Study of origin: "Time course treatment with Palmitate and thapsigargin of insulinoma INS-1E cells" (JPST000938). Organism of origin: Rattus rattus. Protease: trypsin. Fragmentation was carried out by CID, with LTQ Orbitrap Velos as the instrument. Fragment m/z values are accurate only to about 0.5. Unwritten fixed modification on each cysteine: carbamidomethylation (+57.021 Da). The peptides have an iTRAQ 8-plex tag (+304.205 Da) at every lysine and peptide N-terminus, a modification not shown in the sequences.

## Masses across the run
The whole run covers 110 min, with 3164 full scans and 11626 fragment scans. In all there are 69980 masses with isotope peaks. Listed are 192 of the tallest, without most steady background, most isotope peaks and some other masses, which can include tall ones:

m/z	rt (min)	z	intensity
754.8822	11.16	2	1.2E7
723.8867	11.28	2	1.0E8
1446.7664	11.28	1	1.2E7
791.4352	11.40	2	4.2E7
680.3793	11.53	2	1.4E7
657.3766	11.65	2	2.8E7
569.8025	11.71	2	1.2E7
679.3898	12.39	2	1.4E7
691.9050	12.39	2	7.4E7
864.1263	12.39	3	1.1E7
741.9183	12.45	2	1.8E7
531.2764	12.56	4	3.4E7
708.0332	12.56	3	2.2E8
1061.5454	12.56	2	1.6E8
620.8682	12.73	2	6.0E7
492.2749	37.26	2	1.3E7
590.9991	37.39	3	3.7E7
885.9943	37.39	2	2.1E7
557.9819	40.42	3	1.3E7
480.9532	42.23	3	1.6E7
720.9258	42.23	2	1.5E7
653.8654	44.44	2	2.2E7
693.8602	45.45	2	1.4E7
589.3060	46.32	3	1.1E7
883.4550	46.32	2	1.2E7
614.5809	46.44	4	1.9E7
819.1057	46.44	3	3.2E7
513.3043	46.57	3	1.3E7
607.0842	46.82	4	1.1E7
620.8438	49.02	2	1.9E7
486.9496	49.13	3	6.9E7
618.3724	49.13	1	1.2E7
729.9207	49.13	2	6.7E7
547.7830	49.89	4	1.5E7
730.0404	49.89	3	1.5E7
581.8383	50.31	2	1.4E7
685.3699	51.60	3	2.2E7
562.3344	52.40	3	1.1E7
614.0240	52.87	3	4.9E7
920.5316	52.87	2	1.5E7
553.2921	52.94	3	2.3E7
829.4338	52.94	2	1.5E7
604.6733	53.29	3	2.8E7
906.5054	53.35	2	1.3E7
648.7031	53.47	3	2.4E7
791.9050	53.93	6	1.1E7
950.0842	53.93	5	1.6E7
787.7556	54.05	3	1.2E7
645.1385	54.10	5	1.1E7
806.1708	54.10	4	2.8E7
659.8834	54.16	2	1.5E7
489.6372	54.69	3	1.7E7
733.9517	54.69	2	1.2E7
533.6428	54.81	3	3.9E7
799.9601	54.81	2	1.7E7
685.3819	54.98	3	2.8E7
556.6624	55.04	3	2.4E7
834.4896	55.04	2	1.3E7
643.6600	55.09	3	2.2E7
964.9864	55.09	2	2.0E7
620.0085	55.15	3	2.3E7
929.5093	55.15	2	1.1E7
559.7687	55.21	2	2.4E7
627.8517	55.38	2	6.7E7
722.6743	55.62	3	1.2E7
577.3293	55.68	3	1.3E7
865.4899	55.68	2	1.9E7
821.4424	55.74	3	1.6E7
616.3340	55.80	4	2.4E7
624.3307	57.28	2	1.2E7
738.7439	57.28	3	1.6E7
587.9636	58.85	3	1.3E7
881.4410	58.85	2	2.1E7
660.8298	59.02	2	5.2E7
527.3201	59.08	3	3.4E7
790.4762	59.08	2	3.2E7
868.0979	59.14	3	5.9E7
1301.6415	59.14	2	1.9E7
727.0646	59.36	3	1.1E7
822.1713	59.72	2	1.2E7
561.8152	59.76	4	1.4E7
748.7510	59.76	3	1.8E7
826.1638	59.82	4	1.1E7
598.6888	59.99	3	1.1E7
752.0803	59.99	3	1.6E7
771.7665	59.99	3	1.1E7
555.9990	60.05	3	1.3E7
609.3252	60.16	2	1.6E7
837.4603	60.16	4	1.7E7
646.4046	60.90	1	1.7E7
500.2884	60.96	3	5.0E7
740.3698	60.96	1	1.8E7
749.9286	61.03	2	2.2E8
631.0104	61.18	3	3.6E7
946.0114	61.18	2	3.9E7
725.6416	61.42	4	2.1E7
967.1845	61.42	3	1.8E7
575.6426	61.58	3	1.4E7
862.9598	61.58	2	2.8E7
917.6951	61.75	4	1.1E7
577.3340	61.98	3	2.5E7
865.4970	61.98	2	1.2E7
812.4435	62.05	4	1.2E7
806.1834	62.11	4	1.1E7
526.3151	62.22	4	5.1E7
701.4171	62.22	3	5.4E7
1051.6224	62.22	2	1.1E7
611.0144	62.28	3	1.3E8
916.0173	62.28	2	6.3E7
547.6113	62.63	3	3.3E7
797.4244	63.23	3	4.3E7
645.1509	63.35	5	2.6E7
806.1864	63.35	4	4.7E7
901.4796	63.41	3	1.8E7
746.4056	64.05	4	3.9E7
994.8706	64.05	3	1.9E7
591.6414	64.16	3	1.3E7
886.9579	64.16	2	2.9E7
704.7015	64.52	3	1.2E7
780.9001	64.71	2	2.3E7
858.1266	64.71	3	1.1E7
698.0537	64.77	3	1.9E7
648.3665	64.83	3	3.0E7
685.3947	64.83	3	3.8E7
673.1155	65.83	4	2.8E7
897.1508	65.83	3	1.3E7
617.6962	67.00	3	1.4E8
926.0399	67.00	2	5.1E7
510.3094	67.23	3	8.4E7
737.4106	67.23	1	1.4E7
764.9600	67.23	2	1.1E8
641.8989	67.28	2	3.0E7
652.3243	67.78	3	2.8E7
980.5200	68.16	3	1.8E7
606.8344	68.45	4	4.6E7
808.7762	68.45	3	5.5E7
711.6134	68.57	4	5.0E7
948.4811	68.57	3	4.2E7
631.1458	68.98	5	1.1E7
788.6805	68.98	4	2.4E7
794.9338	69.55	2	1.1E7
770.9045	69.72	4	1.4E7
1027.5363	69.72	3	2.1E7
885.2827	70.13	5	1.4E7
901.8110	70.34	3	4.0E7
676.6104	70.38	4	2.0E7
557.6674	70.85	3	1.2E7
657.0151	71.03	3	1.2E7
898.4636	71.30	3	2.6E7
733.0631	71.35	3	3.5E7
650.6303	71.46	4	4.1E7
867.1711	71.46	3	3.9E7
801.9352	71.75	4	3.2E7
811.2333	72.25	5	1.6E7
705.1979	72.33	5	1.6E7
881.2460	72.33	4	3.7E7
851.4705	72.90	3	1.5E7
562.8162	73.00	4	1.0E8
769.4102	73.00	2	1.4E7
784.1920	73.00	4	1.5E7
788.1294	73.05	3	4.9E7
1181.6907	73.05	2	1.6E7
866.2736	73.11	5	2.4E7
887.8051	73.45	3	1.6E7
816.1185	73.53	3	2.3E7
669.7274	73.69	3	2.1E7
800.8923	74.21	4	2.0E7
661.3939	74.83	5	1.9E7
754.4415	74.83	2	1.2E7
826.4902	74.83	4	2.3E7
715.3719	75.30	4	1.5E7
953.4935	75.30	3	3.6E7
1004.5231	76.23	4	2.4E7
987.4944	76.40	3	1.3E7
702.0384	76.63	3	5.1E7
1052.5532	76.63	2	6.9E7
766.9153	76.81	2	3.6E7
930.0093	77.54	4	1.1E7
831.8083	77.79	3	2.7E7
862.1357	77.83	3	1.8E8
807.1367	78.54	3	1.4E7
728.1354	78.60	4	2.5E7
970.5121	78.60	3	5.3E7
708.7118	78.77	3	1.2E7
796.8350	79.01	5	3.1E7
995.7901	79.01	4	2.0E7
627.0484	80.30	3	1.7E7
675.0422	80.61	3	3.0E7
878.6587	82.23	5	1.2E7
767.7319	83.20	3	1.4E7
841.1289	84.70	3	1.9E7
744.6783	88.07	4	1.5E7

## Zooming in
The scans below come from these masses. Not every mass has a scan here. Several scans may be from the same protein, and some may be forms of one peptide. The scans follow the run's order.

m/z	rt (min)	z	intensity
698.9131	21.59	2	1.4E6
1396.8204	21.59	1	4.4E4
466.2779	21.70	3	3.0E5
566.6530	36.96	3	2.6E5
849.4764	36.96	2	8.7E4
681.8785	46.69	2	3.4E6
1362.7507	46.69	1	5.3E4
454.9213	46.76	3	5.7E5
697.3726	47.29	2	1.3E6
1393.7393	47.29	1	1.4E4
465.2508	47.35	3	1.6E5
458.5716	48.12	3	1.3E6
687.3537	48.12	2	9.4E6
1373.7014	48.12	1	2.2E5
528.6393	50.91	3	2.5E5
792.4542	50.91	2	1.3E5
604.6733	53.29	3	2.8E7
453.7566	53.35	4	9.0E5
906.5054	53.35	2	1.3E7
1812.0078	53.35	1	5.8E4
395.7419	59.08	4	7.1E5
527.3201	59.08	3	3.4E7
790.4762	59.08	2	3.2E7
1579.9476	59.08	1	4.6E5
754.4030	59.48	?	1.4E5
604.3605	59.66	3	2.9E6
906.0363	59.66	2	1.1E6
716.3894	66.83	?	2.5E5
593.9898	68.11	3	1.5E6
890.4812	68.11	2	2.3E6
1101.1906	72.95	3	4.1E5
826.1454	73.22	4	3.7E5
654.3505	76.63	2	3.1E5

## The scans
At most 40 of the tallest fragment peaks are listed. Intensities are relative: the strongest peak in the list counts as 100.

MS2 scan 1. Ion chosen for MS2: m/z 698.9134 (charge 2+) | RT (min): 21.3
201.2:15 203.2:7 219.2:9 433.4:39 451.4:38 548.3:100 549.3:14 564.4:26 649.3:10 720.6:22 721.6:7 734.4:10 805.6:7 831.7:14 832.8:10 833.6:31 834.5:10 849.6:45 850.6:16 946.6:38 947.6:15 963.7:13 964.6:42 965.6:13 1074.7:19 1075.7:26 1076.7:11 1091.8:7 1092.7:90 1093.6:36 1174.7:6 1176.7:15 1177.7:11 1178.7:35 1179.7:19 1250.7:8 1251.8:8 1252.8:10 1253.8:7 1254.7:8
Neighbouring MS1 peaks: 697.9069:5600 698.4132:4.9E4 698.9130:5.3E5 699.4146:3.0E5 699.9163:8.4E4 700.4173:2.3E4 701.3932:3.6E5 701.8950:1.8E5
Assignment: QDEGVLK
Reliability: 0.99
From: Peptidyl-prolyl cis-trans isomerase FKBP4 (Fkbp4, Q9QVC8, Rattus norvegicus)
Assignments:
- 548.3: b2
- 849.6: y5
- 964.6: y6
- 433.4: b1
- 451.4: y1
- 946.6: b6
- 833.6: b5
- 564.4: y2
- 720.6: y4
- 850.6: y5 M+1
- 549.3: b2 M+1
- 831.7: y5-H2O
- 965.6: y6 M+1
- 834.5: b5 M+1
- 649.3: a3
- 734.4: b4
- 805.6: a5
- 721.6: y4 M+1

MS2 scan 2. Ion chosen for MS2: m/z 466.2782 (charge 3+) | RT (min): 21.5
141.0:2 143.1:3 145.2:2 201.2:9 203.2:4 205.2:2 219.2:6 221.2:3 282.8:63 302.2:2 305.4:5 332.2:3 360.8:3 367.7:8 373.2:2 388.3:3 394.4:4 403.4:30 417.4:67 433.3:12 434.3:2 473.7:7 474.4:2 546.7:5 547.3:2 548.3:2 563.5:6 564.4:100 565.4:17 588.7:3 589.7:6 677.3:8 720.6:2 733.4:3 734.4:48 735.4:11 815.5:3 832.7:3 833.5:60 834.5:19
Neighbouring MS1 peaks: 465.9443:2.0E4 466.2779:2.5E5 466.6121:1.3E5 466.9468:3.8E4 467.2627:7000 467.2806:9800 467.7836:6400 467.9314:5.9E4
Same neutral mass as scan 1, at another charge and at about the same time. Recurring here: scan 1's b1, b2, b4, b5, y2 and y4.
Assignment: QDEGVLK
Reliability: 0.99
From: Peptidyl-prolyl cis-trans isomerase FKBP4 (Fkbp4, Q9QVC8, Rattus norvegicus)
Assignments:
- 564.4: y2
- 417.4: b5 2+
- 282.8: y2 2+
- 833.5: b5
- 734.4: b4
- 834.5: b5 M+1
- 565.4: y2 M+1
- 433.3: b1
- 735.4: b4 M+1
- 367.7: b4 2+
- 677.3: b3
- 332.2: y3 2+
- 360.8: y4 2+
- 815.5: b5-H2O
- 548.3: b2
- 720.6: y4

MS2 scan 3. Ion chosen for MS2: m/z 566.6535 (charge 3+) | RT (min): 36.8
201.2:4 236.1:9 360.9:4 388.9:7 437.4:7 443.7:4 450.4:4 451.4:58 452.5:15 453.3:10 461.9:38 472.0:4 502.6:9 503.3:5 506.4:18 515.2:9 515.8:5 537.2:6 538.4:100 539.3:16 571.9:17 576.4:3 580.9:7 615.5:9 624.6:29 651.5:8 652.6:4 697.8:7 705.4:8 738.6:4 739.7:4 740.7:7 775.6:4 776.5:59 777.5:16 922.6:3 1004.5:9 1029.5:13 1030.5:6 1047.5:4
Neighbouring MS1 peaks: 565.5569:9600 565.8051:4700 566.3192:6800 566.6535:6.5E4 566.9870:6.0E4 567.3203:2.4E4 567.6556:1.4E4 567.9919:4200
Assignment: GVDEAPSSISK
Reliability: 0.99
From: Snf2-related CREBBP activator protein (Srcap, A0A8I5ZYJ1, Rattus norvegicus)
Assignments:
- 538.4: y2
- 776.5: b5
- 451.4: y1
- 461.9: y6 2+
- 624.6: b10 2+
- 571.9: b9-H2O 2+
- 539.3: y2 M+1
- 777.5: b5 M+1
- 452.5: y1 M+1
- 1029.5: b8-H2O
- 615.5: b10-H2O 2+
- 651.5: y3
- 705.4: b4
- 388.9: b5 2+
- 437.4: b6 2+
- 580.9: b9 2+
- 1030.5: b8-H2O M+1
- 738.6: y4
- 472.0: b7-H2O 2+
- 652.6: y3 M+1
- 1047.5: b8
- 922.6: y6
- 576.4: b3

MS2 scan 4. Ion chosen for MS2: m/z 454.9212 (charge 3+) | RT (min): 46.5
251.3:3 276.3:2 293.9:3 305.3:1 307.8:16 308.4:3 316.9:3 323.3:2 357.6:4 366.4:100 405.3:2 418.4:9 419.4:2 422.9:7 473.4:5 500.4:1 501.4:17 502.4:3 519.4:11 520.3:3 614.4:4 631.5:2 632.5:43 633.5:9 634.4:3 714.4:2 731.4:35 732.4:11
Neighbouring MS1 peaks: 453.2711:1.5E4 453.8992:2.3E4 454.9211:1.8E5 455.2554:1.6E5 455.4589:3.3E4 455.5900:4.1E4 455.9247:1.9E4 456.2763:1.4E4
Assignment: ITLPNDETR
Reliability: 0.99
From: Ubiquitin conjugation factor E4 (Ube4b, A0A8I6GAW9, Rattus norvegicus)
Assignments:
- 366.4: y6 2+
- 632.5: b3
- 731.4: y6
- 501.4: b2-H2O
- 519.4: b2
- 732.4: y6 M+1
- 633.5: b3 M+1
- 418.4: b1
- 473.4: y8 2+
- 614.4: b3-H2O
- 502.4: b2-H2O M+1
- 419.4: b1 M+1
- 276.3: y2

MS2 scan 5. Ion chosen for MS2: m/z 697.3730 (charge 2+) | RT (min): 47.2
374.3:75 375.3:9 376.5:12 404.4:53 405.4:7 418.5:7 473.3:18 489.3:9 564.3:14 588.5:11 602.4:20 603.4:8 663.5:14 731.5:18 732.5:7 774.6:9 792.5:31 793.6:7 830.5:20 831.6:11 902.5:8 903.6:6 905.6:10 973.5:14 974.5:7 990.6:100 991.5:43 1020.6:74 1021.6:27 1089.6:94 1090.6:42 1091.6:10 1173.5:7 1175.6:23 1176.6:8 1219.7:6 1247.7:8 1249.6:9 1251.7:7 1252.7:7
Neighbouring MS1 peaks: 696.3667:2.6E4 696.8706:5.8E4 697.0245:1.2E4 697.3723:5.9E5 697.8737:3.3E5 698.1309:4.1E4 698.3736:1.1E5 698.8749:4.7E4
Assignment: VCVELDAQR
Reliability: 0.99
From: Golgin subfamily A member 4 (Golga4, Q5U4E6, Rattus norvegicus)
Assignments:
- 990.6: y8
- 374.3: y3
- 1020.6: b6
- 404.4: b1
- 991.5: y8 M+1
- 792.5: b4
- 1021.6: b6 M+1
- 602.4: y5
- 830.5: y7
- 731.5: y6
- 564.3: b2
- 973.5: y8-NH3
- 663.5: b3
- 376.5: a1
- 831.6: y7 M+1
- 905.6: b5
- 375.3: y3 M+1
- 489.3: y4
- 603.4: y5 M+1
- 793.6: b4 M+1
- 405.4: b1 M+1
- 974.5: y8-NH3 M+1
- 732.5: y6 M+1
- 1219.7: b8

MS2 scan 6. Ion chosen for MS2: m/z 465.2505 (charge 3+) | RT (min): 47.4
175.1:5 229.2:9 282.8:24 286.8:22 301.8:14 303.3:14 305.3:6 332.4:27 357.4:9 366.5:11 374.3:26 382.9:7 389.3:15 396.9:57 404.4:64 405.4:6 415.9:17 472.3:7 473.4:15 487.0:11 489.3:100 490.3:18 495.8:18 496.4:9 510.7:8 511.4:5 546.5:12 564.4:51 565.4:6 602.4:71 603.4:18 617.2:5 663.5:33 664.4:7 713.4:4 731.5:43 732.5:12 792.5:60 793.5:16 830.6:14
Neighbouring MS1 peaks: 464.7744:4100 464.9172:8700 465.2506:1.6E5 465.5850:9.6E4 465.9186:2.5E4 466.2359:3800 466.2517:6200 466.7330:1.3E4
Same neutral mass as scan 5, at another charge and at about the same time. Shared peaks include scan 5's b2, b3, b4, y3, y4, y5, y6 and y7.
Assignment: VCVELDAQR
Reliability: 0.99
From: Golgin subfamily A member 4 (Golga4, Q5U4E6, Rattus norvegicus)
Assignments:
- 489.3: y4
- 602.4: y5
- 404.4: b1
- 792.5: b4
- 396.9: b4 2+
- 564.4: b2
- 731.5: y6
- 663.5: b3
- 332.4: b3 2+
- 374.3: y3
- 282.8: b2 2+
- 495.8: y8 2+
- 603.4: y5 M+1
- 490.3: y4 M+1
- 415.9: y7 2+
- 793.5: b4 M+1
- 303.3: y2
- 301.8: y5 2+
- 830.6: y7
- 732.5: y6 M+1
- 546.5: b7 2+ or b2-H2O
- 366.5: y6 2+
- 487.0: y8-H2O 2+
- 357.4: y6-H2O 2+ or y3-NH3
- 510.7: b6 2+
- 472.3: y4-NH3
- 664.4: b3 M+1
- 565.4: b2 M+1
- 405.4: b1 M+1
- 175.1: y1
- 713.4: y6-H2O

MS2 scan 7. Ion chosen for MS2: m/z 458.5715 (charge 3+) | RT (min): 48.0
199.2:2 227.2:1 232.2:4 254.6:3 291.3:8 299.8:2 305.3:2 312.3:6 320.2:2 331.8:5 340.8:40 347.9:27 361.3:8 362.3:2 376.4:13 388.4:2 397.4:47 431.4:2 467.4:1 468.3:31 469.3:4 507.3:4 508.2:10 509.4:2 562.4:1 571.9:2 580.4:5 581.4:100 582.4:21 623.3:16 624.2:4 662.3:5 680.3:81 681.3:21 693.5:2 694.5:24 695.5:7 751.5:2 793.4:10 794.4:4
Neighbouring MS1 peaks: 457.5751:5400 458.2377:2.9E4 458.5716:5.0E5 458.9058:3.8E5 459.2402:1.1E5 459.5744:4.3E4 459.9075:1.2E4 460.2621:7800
Assignment: YLLGDM(ox)EGR
Reliability: 0.99
From: DNA damage-binding protein 1 (Ddb1, Q9ESW0, Rattus norvegicus)
Assignments:
- 581.4: b2
- 680.3: y6
- 397.4: y7 2+
- 340.8: y6 2+
- 468.3: b1
- 347.9: b3 2+
- 694.5: b3
- 681.3: y6 M+1
- 582.4: b2 M+1
- 623.3: y5
- 376.4: b4 2+
- 793.4: y7
- 508.2: y4
- 361.3: y3
- 695.5: b3 M+1
- 312.3: y5 2+
- 662.3: y6-H2O
- 331.8: y6-H2O 2+
- 507.3: b6 2+
- 469.3: b1 M+1
- 624.2: y5 M+1
- 794.4: y7 M+1
- 232.2: y2
- 254.6: y4 2+
- 751.5: b4
- 388.4: y7-H2O 2+
- 509.4: y4 M+1
- 362.3: y3 M+1

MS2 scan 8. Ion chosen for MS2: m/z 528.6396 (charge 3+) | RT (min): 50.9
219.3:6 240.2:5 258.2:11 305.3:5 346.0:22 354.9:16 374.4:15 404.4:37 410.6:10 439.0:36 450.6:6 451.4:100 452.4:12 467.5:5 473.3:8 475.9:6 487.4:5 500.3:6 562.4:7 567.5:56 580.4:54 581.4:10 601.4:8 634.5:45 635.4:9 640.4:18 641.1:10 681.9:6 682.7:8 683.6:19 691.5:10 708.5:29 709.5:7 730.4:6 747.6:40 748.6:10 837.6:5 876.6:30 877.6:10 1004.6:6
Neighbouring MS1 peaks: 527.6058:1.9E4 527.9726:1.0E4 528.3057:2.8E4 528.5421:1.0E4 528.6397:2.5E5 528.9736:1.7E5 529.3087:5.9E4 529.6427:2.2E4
Assignment: VTELEQEK
Reliability: 0.95
From: a variant or close relative of Unconventional myosin-Va (Myo5a, Q9QYF3, Rattus norvegicus)
Assignments:
- 451.4: y1
- 567.5: b7 2+
- 580.4: y2
- 634.5: b3
- 747.6: b4
- 404.4: b1
- 439.0: b5 2+
- 876.6: b5
- 708.5: y3
- 354.9: y3 2+
- 374.4: b4 2+
- 452.4: y1 M+1
- 748.6: b4 M+1
- 877.6: b5 M+1
- 691.5: y3-NH3
- 581.4: y2 M+1
- 635.4: b3 M+1
- 562.4: y2-H2O
- 709.5: y3 M+1
- 1004.6: b6
- 475.9: y5 2+
- 837.6: y4
- 487.4: b2-H2O

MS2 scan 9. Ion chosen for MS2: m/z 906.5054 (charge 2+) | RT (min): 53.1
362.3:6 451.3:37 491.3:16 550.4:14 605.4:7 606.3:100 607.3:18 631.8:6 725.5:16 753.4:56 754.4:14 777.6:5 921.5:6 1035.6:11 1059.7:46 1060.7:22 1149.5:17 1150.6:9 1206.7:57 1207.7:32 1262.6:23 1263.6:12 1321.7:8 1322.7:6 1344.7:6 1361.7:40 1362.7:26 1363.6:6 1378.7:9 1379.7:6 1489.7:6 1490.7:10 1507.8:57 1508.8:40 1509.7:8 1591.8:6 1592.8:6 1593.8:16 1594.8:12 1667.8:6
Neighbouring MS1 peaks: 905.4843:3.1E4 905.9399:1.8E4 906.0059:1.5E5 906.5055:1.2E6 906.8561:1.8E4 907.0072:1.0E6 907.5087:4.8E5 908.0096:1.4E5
Assignment: GEDFPANNIVK
Reliability: 0.99
From: Translocon-associated protein subunit alpha (Ssr1, Q7TPJ0, Rattus norvegicus)
Assignments:
- 606.3: b3
- 1206.7: y8
- 753.4: b4
- 1059.7: y7
- 1361.7: b10
- 451.3: y1
- 1207.7: y8 M+1
- 1362.7: b10 M+1
- 1262.6: b9
- 1060.7: y7 M+1
- 607.3: b3 M+1
- 1149.5: b8
- 491.3: b2
- 725.5: a4
- 550.4: y2
- 754.4: b4 M+1
- 1263.6: b9 M+1
- 1035.6: b7
- 1150.6: b8 M+1
- 1321.7: y9
- 1344.7: b10-NH3
- 362.3: b1
- 921.5: b6
- 1322.7: y9 M+1
- 777.6: y4

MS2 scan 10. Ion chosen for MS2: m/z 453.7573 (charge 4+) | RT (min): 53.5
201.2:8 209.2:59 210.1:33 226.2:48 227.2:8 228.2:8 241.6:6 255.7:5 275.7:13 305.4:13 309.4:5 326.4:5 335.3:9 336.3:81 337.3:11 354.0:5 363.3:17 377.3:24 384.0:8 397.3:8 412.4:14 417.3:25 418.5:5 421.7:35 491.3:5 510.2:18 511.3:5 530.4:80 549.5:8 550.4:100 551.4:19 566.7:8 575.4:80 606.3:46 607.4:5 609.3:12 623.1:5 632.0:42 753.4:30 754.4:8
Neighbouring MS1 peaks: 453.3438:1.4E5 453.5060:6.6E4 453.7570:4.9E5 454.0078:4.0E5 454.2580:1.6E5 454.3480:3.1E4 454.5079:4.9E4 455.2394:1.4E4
The same neutral mass as scan 9, in a different charge state and at about the same time. The peaks in common include scan 9's b2, b3, b4 and y2.
Assignment: GEDFPANNIVK
Reliability: 0.99
From: Translocon-associated protein subunit alpha (Ssr1, Q7TPJ0, Rattus norvegicus)
Assignments:
- 550.4: y2
- 530.4: y7 2+
- 575.4: b8 2+
- 226.2: y1 2+
- 606.3: b3
- 632.0: b9 2+
- 753.4: b4
- 377.3: b4 2+
- 551.4: y2 M+1
- 275.7: y2 2+
- 754.4: b4 M+1
- 491.3: b2
- 607.4: b3 M+1

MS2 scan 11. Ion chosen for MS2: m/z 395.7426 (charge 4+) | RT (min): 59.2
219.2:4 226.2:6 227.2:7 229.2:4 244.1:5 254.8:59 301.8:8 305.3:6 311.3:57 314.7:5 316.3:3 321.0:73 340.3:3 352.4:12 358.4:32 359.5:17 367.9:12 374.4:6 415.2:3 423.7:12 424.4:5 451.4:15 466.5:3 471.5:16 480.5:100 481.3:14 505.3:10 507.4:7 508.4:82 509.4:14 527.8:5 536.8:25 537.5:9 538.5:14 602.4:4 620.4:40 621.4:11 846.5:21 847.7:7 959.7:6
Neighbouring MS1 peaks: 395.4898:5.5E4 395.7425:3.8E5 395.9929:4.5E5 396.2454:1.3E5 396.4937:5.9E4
Assignment: SIDPELLGK
Reliability: 0.99
From: N-acetylglucosamine-6-sulfatase (Gns, Q32KJ5, Rattus norvegicus)
Assignments:
- 480.5: b6 2+
- 508.4: y2
- 254.8: y2 2+
- 311.3: y3 2+
- 620.4: b3
- 536.8: b7 2+
- 846.5: b5 or y5-NH3
- 471.5: b6-H2O 2+
- 451.4: y1
- 509.4: y2 M+1
- 538.5: y7 2+
- 367.9: y4 2+
- 621.4: y3
- 505.3: b2
- 226.2: y1 2+
- 959.7: b6
- 527.8: b7-H2O 2+
- 602.4: b3-H2O

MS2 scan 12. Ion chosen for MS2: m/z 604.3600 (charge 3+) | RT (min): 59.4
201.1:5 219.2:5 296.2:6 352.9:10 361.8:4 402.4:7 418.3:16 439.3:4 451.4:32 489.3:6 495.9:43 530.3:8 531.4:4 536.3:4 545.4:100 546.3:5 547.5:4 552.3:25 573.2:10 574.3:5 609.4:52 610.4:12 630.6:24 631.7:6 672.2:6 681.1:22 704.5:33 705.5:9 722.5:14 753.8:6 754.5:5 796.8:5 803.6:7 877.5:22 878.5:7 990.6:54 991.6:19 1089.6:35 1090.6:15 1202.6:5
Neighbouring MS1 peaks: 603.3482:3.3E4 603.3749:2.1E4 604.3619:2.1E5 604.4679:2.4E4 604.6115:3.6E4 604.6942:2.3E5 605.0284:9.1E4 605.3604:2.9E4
Assignment: LSQDEIVLGTK
Reliability: 0.99
From: Kinesin light chain (Klc2, A0A8I5Y868, Rattus norvegicus)
Assignments:
- 545.4: b7 2+
- 990.6: b6
- 609.4: y3
- 495.9: b6 2+
- 1089.6: b7
- 704.5: y4-H2O
- 451.4: y1
- 552.3: y2
- 630.6: b9 2+
- 877.5: b5
- 681.1: b10 2+
- 991.6: b6 M+1
- 418.3: b1
- 1090.6: b7 M+1
- 722.5: y4
- 610.4: y3 M+1
- 803.6: y5-H2O
- 402.4: y5-H2O 2+
- 878.5: b5 M+1
- 1202.6: b8
- 361.8: y4 2+
- 439.3: b5 2+
- 536.3: b7-H2O 2+

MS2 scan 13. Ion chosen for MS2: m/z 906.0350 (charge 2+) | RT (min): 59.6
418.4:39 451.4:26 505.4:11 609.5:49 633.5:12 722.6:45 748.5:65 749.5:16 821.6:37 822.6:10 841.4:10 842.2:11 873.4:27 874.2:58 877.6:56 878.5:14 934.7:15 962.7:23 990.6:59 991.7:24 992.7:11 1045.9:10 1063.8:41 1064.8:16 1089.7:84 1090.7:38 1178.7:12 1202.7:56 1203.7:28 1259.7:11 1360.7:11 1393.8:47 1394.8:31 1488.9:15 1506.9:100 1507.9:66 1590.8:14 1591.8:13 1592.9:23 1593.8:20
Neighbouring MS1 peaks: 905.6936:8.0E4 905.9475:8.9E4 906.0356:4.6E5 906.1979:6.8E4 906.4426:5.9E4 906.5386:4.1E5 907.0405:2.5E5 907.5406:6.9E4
Same neutral mass as scan 12, at another charge and at about the same time. Recurring here: scan 12's b1, b5, b6, b7, b8, y1, y3 and y4.
Assignment: LSQDEIVLGTK
Reliability: 0.99
From: Kinesin light chain (Klc2, A0A8I5Y868, Rattus norvegicus)
Assignments:
- 1089.7: b7
- 748.5: b4
- 990.6: b6
- 877.6: b5
- 1202.7: b8
- 609.5: y3
- 1393.8: y10
- 722.6: y4
- 1063.8: y7
- 418.4: b1
- 1090.7: b7 M+1
- 821.6: y5
- 1394.8: y10 M+1
- 1203.7: b8 M+1
- 451.4: y1
- 991.7: b6 M+1
- 962.7: a6
- 1064.8: y7 M+1
- 749.5: b4 M+1
- 934.7: y6
- 878.5: b5 M+1
- 633.5: b3
- 1178.7: y8
- 1259.7: b9
- 1360.7: b10
- 505.4: b2
- 822.6: y5 M+1

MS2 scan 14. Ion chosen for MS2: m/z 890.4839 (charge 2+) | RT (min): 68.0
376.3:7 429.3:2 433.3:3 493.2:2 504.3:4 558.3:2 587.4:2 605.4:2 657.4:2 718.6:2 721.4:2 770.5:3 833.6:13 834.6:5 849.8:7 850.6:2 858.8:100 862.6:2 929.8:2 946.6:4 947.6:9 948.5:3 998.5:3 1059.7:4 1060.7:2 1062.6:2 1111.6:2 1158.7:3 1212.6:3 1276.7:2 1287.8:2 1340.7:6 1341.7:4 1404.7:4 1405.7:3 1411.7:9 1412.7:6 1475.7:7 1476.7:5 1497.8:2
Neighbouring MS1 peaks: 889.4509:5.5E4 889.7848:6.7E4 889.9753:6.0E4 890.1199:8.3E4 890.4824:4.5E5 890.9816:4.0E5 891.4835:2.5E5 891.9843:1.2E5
Assignment: AGATLDILVENM(ox)GR
Reliability: 0.99
From: Beta-galactosidase (Glb1, A6I3N5, Rattus norvegicus)
Assignments:
- 833.6: b6
- 947.6: y8
- 376.3: b1
- 946.6: b7
- 1404.7: y13
- 1059.7: b8
- 504.3: b3
- 1405.7: y13 M+1
- 1158.7: b9
- 433.3: b2
- 948.5: y8 M+1
- 718.6: b5
- 1276.7: y11
- 605.4: b4
- 1062.6: y9
- 1287.8: b10
- 1060.7: b8 M+1
- 721.4: y6
- 493.2: y4
- 587.4: b4-H2O

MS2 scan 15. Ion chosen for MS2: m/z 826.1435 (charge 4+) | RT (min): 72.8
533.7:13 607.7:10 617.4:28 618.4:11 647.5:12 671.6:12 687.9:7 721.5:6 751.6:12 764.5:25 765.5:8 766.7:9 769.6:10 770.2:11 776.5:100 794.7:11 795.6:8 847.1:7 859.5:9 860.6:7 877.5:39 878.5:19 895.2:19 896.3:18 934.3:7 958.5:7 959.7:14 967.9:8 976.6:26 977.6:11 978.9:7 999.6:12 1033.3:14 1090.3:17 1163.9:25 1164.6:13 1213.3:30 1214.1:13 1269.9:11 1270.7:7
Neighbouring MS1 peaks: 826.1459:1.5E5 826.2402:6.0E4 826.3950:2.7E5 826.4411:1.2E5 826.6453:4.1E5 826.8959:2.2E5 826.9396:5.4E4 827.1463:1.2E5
Assignment: DRYVEVFQCSAEEM(ox)NFVLM(ox)GGTLNR
Reliability: 0.99
From: Epithelial splicing regulatory protein 1 (Esrp1, B2RYD2, Rattus norvegicus)
Assignments:
- 877.5: y8
- 1213.3: b17 2+
- 617.4: y6
- 976.6: y9
- 1163.9: b16 2+
- 764.5: y7
- 895.2: b12 2+
- 878.5: y8 M+1
- 1090.3: b15 2+
- 959.7: b13 2+
- 1033.3: b14 2+
- 671.6: b8 2+
- 751.6: b9 2+
- 977.6: y9 M+1
- 1269.9: b18 2+
- 618.4: y6 M+1
- 607.7: b7 2+
- 859.5: y8-H2O
- 765.5: y7 M+1
- 958.5: y9-H2O
- 721.5: b3-H2O

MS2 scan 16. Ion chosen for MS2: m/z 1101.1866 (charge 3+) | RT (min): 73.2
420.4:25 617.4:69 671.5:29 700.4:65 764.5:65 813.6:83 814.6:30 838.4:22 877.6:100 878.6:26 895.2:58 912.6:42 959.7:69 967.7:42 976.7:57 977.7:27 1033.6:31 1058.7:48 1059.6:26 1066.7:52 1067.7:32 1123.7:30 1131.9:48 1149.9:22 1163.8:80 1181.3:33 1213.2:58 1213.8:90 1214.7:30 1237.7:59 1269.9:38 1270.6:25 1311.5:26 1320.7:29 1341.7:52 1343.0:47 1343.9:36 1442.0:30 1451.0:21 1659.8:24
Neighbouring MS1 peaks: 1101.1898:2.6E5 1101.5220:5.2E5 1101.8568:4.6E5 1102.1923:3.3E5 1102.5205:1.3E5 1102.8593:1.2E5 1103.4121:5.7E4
The same neutral mass as scan 15, at another charge and at about the same time. Shared peaks include that scan's b13 2+, b16 2+, b17 2+, b18 2+, y6, y7, y8 and y9.
Assignment: DRYVEVFQCSAEEM(ox)NFVLM(ox)GGTLNR
Reliability: 0.99
From: Epithelial splicing regulatory protein 1 (Esrp1, B2RYD2, Rattus norvegicus)
Assignments:
- 877.6: y8
- 1213.8: b7
- 1163.8: b16 2+
- 959.7: b13 2+
- 617.4: y6
- 764.5: y7
- 1237.7: y11
- 1213.2: b17 2+
- 895.2: b12 2+
- 976.7: y9
- 1341.7: b8
- 1066.7: b6
- 1343.0: b19 2+
- 967.7: b5
- 1269.9: b18 2+
- 1067.7: b6 M+1
- 1123.7: y10
- 1214.7: b7 M+1
- 1442.0: y24 2+ or b22-H2O 2+
- 671.5: b8 2+
- 977.7: y9 M+1
- 878.6: y8 M+1
- 420.4: b1
- 1659.8: b11
- 838.4: b4
- 1451.0: b22 2+

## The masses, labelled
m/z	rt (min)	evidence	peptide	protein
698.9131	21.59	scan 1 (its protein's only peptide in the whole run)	QDEGVLK	Fkbp4 (rests on one peptide)
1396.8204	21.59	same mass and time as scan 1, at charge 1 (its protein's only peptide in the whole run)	QDEGVLK	Fkbp4 (rests on one peptide)
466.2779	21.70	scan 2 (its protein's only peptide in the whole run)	QDEGVLK	Fkbp4 (rests on one peptide)
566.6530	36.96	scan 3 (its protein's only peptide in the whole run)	GVDEAPSSISK	Srcap (rests on one peptide)
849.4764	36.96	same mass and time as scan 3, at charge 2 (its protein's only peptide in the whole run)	GVDEAPSSISK	Srcap (rests on one peptide)
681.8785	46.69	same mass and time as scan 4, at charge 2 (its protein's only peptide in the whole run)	ITLPNDETR	Ube4b (rests on one peptide)
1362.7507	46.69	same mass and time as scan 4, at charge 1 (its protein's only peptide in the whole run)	ITLPNDETR	Ube4b (rests on one peptide)
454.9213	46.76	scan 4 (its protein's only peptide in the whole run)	ITLPNDETR	Ube4b (rests on one peptide)
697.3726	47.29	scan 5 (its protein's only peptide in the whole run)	VCVELDAQR	Golga4 (rests on one peptide)
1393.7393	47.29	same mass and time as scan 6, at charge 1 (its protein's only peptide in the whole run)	VCVELDAQR	Golga4 (rests on one peptide)
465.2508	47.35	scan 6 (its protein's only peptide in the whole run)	VCVELDAQR	Golga4 (rests on one peptide)
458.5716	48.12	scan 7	YLLGDM(ox)EGR	Ddb1
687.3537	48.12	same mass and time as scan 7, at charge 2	YLLGDM(ox)EGR	Ddb1
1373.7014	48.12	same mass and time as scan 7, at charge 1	YLLGDM(ox)EGR	Ddb1
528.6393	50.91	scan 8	VTELEQEK	a variant or close relative of Myo5a
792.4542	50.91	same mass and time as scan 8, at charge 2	VTELEQEK	a variant or close relative of Myo5a
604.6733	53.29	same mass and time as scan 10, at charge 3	GEDFPANNIVK	Ssr1
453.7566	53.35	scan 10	GEDFPANNIVK	Ssr1
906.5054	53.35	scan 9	GEDFPANNIVK	Ssr1
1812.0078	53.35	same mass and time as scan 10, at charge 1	GEDFPANNIVK	Ssr1
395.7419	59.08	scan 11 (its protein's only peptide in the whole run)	SIDPELLGK	Gns (rests on one peptide)
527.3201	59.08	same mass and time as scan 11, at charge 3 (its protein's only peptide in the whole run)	SIDPELLGK	Gns (rests on one peptide)
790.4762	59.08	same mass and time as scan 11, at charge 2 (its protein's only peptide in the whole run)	SIDPELLGK	Gns (rests on one peptide)
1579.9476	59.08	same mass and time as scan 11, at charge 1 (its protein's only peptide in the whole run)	SIDPELLGK	Gns (rests on one peptide)
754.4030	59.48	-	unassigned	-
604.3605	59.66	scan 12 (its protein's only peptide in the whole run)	LSQDEIVLGTK	Klc2 (rests on one peptide)
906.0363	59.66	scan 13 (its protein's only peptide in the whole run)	LSQDEIVLGTK	Klc2 (rests on one peptide)
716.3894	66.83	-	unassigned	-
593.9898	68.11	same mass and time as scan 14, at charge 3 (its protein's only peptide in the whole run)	AGATLDILVENM(ox)GR	Glb1 (rests on one peptide)
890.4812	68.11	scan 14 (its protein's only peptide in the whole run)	AGATLDILVENM(ox)GR	Glb1 (rests on one peptide)
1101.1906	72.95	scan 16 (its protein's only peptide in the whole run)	DRYVEVFQCSAEEM(ox)NFVLM(ox)GGTLNR	Esrp1 (rests on one peptide)
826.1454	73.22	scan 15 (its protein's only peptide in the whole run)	DRYVEVFQCSAEEM(ox)NFVLM(ox)GGTLNR	Esrp1 (rests on one peptide)
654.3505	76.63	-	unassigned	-